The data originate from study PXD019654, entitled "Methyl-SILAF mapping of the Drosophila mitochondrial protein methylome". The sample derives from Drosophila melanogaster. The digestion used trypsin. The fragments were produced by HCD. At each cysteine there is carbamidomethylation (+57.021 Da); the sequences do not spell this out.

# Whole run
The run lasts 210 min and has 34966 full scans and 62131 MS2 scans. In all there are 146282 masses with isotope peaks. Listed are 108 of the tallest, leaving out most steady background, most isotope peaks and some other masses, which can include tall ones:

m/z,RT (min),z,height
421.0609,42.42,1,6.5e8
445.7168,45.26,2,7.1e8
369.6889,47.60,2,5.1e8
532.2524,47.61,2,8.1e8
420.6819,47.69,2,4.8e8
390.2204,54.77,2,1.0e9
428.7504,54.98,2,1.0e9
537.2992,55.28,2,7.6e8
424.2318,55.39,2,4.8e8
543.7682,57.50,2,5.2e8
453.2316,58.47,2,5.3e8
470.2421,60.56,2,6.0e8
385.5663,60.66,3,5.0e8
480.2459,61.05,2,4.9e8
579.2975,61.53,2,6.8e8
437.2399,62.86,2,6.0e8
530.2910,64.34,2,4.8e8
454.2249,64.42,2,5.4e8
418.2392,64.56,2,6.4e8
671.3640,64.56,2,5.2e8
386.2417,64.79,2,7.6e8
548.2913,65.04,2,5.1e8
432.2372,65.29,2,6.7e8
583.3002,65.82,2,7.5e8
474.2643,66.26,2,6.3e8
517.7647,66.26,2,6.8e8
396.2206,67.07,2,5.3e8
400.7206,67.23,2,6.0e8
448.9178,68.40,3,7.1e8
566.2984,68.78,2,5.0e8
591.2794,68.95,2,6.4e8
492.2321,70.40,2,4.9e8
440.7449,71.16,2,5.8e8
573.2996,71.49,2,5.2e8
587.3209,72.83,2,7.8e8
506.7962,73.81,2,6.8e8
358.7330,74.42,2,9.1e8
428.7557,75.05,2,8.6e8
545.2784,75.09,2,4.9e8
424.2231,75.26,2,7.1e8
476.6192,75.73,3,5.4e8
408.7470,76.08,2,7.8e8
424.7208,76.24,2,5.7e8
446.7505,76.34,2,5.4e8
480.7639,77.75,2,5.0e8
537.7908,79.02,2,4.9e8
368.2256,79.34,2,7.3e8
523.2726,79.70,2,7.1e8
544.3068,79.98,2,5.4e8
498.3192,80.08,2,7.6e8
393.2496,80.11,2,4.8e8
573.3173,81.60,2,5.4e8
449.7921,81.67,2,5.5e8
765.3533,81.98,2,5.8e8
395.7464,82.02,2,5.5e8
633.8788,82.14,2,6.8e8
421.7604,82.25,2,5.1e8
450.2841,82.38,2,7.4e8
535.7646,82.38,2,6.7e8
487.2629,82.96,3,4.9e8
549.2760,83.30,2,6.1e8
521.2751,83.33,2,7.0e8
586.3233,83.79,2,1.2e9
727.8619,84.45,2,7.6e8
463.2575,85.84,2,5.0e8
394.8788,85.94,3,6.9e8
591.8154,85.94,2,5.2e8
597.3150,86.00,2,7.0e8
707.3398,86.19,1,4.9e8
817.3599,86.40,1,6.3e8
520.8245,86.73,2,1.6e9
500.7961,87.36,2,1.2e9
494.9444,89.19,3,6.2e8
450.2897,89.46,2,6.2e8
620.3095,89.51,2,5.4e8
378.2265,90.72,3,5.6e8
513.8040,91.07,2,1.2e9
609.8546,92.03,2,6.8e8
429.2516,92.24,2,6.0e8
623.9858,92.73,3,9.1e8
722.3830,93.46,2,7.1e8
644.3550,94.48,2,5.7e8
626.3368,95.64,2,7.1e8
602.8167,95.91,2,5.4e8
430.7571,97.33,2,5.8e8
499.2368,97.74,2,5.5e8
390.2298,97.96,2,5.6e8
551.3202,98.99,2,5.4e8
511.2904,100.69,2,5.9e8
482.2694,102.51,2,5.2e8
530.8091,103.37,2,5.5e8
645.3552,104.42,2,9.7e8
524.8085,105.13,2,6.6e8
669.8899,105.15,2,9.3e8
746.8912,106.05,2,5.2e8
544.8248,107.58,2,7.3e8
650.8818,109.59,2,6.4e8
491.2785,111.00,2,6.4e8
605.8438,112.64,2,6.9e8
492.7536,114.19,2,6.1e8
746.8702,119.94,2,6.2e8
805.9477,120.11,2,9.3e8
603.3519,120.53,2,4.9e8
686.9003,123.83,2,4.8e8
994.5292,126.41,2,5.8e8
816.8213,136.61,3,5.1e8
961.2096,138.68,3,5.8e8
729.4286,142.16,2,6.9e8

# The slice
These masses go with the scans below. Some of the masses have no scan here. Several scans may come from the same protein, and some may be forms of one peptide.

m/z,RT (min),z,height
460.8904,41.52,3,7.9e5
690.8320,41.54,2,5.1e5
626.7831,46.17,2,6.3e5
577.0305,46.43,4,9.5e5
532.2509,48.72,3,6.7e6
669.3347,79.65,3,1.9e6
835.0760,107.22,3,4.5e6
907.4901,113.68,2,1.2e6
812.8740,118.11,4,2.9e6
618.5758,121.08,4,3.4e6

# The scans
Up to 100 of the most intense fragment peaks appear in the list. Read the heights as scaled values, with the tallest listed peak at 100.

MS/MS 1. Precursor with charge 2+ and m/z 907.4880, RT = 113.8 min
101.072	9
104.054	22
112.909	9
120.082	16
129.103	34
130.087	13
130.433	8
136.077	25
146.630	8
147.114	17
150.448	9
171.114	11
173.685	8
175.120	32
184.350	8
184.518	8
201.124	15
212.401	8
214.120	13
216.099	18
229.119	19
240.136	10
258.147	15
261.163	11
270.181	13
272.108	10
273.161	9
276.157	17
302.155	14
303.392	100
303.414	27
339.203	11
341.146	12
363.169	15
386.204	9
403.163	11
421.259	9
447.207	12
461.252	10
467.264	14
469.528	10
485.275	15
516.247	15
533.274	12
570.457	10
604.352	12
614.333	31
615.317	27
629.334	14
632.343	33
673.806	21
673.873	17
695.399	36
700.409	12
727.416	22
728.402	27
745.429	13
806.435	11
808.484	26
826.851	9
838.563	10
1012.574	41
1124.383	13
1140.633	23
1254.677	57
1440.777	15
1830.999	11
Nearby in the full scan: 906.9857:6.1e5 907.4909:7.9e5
Peak annotations:
mz,ion
175.120,y(1)
695.399,y(6)
808.484,y(7)
1012.574,y(9)
1140.633,y(10)
1254.677,y(11)
1440.777,y(13)
171.114,b(2)
302.155,b(3)
240.136,internal ASV-H2O
258.147,internal ASV
101.072,immonium Q
104.054,immonium M
120.082,immonium F
Candidate: LGMASVNQGFLGLNHVR isolated at M+1
Reliability: secure
Protein: Acyl-coenzyme A oxidase (Acox57D-d, Q9W2G8)

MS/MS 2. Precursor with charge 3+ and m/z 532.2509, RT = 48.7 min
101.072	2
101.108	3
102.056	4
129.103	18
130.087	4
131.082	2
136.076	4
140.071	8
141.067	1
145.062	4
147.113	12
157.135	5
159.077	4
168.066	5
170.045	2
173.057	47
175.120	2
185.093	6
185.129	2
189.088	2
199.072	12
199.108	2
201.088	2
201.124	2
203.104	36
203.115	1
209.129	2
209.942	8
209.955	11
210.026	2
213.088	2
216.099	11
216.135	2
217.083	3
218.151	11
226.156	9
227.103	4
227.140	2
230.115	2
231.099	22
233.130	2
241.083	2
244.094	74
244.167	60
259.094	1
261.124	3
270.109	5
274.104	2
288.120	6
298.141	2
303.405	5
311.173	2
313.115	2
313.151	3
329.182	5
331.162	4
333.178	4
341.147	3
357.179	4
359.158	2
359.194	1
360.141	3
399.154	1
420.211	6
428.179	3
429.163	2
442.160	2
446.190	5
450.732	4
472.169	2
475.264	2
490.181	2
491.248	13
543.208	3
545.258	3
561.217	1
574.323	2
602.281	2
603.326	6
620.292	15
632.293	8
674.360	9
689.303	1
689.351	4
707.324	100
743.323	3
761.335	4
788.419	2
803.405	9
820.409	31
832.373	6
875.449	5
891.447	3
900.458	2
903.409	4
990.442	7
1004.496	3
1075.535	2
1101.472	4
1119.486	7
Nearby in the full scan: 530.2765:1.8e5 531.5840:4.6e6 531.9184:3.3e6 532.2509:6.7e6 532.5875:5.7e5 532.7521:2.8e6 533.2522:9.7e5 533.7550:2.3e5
Peak annotations:
mz,ion
147.113,y(1)
244.167,y(2)
359.194,y(3)
574.323,y(5)
689.351,y(6)
788.419,y(7)
875.449,y(8)
1004.496,y(9)
1075.535,y(10)
231.099,b(2)
360.141,b(3)
129.103,y(1)-H2O
130.087,y(1)-NH3
226.156,y(2)-H2O
227.140,y(2)-NH3
213.088,b(2)-H2O
429.163,b(4)-H2O
203.104,a(2)
230.115,internal SAA
270.109,internal ESA-H2O
288.120,internal ESA
313.151,internal DSK-H2O
331.162,internal DSK
359.158,internal ESAA
446.190,internal DSKD
101.108,immonium K
102.056,immonium E
Candidate: TEESAAESVDSKDPK isolated at M+2
Reliability: secure
Protein: LP03547p (Srlp, Q9VG69)

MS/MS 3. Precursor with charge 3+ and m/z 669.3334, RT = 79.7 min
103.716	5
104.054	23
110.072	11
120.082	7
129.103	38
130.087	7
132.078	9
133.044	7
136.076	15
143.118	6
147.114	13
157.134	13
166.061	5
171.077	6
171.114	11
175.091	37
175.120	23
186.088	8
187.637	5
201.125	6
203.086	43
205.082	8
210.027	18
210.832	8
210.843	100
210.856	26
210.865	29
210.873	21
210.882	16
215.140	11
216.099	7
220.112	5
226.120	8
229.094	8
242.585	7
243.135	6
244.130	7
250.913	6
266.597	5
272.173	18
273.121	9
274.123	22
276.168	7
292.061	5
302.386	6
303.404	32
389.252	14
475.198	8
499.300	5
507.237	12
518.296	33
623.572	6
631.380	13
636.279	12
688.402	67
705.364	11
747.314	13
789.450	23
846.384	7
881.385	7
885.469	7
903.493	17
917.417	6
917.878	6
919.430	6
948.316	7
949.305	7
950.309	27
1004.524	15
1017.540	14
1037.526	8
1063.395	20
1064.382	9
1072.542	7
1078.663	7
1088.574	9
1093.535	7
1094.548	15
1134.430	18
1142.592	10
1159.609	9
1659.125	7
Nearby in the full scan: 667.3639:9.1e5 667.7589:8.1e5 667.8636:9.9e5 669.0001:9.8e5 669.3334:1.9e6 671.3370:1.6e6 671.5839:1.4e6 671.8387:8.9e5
Peak annotations:
mz,ion
175.120,y(1)
276.168,y(2)
389.252,y(3)
518.296,y(4)
631.380,y(5)
688.402,y(6)
789.450,y(7)
903.493,y(8)
1017.540,y(9)
1088.574,y(10)
1159.609,y(11)
203.086,b(2)
475.198,b(5)
747.314,b(8)
846.384,b(9)
917.417,b(10)
1142.592,y(11)-NH3
175.091,a(2)
216.099,internal ASG
273.121,internal SGQ
104.054,immonium M
Candidate: MASGQSQGVAANNTGIELTR isolated at M+1
Reliability: secure
Protein: Acyl-coenzyme A oxidase (Acox57D-d, Q9W2G8)

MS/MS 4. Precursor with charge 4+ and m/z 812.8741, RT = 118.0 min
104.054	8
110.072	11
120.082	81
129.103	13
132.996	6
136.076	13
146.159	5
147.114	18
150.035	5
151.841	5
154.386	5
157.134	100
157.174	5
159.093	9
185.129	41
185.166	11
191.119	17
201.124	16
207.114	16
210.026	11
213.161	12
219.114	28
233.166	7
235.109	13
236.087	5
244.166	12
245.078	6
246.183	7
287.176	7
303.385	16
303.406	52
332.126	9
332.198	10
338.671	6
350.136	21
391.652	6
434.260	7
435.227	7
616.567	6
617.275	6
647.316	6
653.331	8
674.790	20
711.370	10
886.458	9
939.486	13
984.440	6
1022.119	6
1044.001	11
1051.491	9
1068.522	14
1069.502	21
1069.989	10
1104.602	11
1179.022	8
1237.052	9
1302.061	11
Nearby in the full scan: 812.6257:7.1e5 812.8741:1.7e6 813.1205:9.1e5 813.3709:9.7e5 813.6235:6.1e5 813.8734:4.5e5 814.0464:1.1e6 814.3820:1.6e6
Peak annotations:
mz,ion
147.114,y(1)
246.183,y(2)
434.260,y(4)
711.370,y(6)
939.486,y(8)
1068.522,y(9)
1179.022,y(20) 2+
185.129,b(2)
332.198,b(3)
129.103,y(1)-H2O
1051.491,y(9)-NH3
157.134,a(2)
201.124,internal TV
207.114,internal FS-CO
235.109,internal FS
245.078,internal ED
332.126,internal FSD-H2O
350.136,internal FSD
104.054,immonium M
110.072,immonium H
120.082,immonium F
136.076,immonium Y
Candidate: AIFSDLEDGYGLNHEYMSHEEVYNSTVK isolated at M+1
Reliability: probable
Other possibilities: AIFSDLEDGYGLN[Deamidated]HEYMSHEEVYNSTVK - outside chance
The 1 Da shift has two readings: isotope or deamidation.
Protein: Acyl-coenzyme A oxidase (Acox57D-d, Q9W2G8)

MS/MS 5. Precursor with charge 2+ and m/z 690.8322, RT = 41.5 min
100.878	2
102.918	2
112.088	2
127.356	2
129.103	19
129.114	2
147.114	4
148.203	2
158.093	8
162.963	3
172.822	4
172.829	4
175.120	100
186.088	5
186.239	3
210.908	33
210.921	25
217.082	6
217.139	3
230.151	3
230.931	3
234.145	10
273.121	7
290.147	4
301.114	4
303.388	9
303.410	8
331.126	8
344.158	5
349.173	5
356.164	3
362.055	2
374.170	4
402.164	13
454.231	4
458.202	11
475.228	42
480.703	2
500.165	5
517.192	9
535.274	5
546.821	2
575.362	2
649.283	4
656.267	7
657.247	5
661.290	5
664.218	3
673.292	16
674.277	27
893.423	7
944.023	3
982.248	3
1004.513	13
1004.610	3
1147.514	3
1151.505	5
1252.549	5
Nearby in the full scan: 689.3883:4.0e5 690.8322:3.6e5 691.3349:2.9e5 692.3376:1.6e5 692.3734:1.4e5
Peak annotations:
mz,ion
147.114,y(1)
234.145,y(2)
349.173,y(3)
535.274,y(5)
893.423,y(9)
1151.505,y(11)
1252.549,y(12)
230.151,b(2)
1147.514,b(11)
129.103,y(1)-H2O
Candidate: KTEESAAESVDSK
Reliability: probable
Protein: LP03547p (Srlp, Q9VG69)

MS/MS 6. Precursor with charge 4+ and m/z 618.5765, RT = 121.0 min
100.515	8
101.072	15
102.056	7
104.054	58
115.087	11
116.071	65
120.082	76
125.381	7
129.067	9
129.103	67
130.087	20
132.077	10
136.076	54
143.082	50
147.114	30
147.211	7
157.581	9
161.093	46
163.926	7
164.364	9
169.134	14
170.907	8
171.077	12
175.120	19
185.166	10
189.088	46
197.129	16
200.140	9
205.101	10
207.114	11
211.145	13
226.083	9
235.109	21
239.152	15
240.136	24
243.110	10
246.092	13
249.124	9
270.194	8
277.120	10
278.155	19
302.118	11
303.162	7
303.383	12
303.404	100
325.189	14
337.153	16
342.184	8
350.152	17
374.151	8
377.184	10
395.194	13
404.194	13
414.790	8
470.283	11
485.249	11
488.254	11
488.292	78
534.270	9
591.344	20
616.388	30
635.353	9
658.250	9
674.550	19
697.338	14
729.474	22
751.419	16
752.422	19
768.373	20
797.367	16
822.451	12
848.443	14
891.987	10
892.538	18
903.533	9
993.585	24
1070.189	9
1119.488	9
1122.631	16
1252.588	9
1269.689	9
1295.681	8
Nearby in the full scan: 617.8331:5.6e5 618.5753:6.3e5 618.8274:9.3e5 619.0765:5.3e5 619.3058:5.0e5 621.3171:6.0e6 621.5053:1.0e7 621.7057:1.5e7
Peak annotations:
mz,ion
147.114,y(1)
278.155,y(2)
488.292,y(4)
616.388,y(5)
729.474,y(6)
892.538,y(7)
993.585,y(8)
1122.631,y(9)
1269.689,y(10)
635.353,y(10) 2+
189.088,b(2)
129.103,y(1)-H2O
130.087,y(1)-NH3
470.283,y(4)-H2O
171.077,b(2)-H2O
302.118,b(3)-H2O
337.153,b(6)-NH3 2+
161.093,a(2)
325.189,internal PVQ
342.184,internal PLM
374.151,internal MNQ
101.072,immonium Q
102.056,immonium E
104.054,immonium M
120.082,immonium F
136.076,immonium Y
Candidate: STMNQKPVQTSFETYLKPLMK
Reliability: secure
Protein: Acyl-coenzyme A oxidase (Acox57D-d, Q9W2G8)

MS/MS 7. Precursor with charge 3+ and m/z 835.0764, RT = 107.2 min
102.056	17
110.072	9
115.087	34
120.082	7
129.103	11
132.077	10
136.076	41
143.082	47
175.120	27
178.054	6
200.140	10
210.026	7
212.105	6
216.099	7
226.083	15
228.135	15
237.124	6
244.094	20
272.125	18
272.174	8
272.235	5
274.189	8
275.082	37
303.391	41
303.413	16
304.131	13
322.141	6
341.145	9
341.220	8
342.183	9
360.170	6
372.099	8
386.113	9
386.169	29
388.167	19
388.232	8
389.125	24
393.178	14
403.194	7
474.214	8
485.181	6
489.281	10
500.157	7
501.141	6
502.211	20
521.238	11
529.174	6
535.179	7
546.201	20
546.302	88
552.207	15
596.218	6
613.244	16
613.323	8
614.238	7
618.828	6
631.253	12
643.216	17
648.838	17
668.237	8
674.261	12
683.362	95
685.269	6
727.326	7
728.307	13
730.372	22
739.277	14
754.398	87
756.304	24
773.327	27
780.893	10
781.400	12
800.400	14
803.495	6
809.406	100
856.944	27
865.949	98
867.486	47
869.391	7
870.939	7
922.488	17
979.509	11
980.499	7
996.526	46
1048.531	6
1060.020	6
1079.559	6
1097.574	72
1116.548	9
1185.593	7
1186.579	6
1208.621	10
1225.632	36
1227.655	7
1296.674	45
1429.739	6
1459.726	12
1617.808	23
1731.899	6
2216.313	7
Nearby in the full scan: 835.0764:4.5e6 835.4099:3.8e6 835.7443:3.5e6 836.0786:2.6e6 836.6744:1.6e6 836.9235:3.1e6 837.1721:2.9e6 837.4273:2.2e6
Peak annotations:
mz,ion
175.120,y(1)
274.189,y(2)
388.232,y(3)
489.281,y(4)
546.302,y(5)
683.362,y(6)
342.183,y(6) 2+
754.398,y(7)
867.486,y(8)
996.526,y(9)
1097.574,y(10)
1225.632,y(11)
613.323,y(11) 2+
1296.674,y(12)
648.838,y(12) 2+
1459.726,y(13)
730.372,y(13) 2+
780.893,y(14) 2+
1617.808,y(15)
809.406,y(15) 2+
865.949,y(16) 2+
922.488,y(17) 2+
979.509,y(18) 2+
1116.548,y(20) 2+
143.082,b(2)
272.125,b(3)
386.169,b(4)
546.201,b(5)
773.327,b(7)
1079.559,y(10)-H2O
800.400,y(15)-H2O 2+
856.944,y(16)-H2O 2+
529.174,b(5)-NH3
643.216,b(6)-NH3
756.304,b(7)-NH3
869.391,b(8)-NH3
115.087,a(2)
200.140,internal NI-CO
216.099,internal TN
226.083,internal EN-H2O
228.135,internal NI
244.094,internal EN
275.082,internal NC
304.131,internal GTY-H2O
322.141,internal GTY
341.220,internal NII
388.167,internal CNI
389.125,internal NCN
393.178,internal GTYA
502.211,internal NCNI
102.056,immonium E
110.072,immonium H
136.076,immonium Y
781.400,y(14) 2+ 13C
Candidate: AAENCNIIGTYAQTELAHGTNVR
Reliability: secure
Protein: Acyl-coenzyme A oxidase (Acox57D-d, Q9W2G8)

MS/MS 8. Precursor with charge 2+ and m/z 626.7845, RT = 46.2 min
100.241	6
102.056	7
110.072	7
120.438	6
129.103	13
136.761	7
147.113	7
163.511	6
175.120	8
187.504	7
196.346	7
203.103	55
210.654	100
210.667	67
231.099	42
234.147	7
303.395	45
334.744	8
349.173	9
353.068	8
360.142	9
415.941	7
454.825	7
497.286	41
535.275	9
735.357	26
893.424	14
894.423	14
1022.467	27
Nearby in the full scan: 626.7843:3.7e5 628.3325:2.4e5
Against scan 5, the neutral mass is about 128.10 Da lighter. The peaks in common include scan 5's y(1), y(2), y(3), y(5) and y(9).
Peak annotations:
mz,ion
147.113,y(1)
234.147,y(2)
349.173,y(3)
535.275,y(5)
735.357,y(7)
893.424,y(9)
1022.467,y(10)
231.099,b(2)
360.142,b(3)
129.103,y(1)-H2O
203.103,a(2)
102.056,immonium E
894.423,y(9) 13C
Candidate: TEESAAESVDSK
Reliability: secure
Protein: LP03547p (Srlp, Q9VG69)

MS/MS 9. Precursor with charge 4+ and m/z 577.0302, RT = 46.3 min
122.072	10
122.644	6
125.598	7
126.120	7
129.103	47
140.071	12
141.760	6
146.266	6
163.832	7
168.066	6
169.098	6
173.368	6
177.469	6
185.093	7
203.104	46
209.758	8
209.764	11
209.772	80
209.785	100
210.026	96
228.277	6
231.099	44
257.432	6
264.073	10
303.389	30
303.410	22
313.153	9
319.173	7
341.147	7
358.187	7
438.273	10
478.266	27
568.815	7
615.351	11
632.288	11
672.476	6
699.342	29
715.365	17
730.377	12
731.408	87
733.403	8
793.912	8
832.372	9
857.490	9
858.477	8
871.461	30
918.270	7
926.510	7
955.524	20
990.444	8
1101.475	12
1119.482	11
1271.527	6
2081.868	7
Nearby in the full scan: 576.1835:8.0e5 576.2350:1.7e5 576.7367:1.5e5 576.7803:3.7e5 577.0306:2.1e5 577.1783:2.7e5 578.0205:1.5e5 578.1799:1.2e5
Peak annotations:
mz,ion
615.351,y(5)
730.377,y(6)
858.477,y(7)
955.524,y(8)
478.266,y(8) 2+
793.912,y(14) 2+
231.099,b(2)
129.103,y(1)-H2O
203.104,a(2)
Candidate: TEESAAESVDSKDPKDKPNEK isolated at M+1
Reliability: probable
Protein: LP03547p (Srlp, Q9VG69)

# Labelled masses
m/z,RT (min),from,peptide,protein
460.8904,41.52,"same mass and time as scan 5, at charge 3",KTEESAAESVDSK,Srlp
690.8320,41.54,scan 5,KTEESAAESVDSK,Srlp
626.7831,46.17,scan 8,TEESAAESVDSK,Srlp
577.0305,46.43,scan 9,TEESAAESVDSKDPKDKPNEK isolated at M+1,Srlp
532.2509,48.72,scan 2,TEESAAESVDSKDPK isolated at M+2,Srlp
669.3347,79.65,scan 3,MASGQSQGVAANNTGIELTR isolated at M+1,Acox57D-d
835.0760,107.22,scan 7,AAENCNIIGTYAQTELAHGTNVR,Acox57D-d
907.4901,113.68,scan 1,LGMASVNQGFLGLNHVR isolated at M+1,Acox57D-d
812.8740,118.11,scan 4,AIFSDLEDGYGLNHEYMSHEEVYNSTVK isolated at M+1,Acox57D-d
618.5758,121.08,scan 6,STMNQKPVQTSFETYLKPLMK,Acox57D-d

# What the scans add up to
- Scans 1, 3, 4, 6 and 7: 5 peptides of Acyl-coenzyme A oxidase (Acox57D-d, Q9W2G8). These scans cover residues 50-77, 146-168, 250-266, 517-536 and 654-674 of its 677 residues.
- Scans 2, 5, 8 and 9: 4 peptides of LP03547p (Srlp, Q9VG69). These scans cover residues 357-378 of its 378 residues.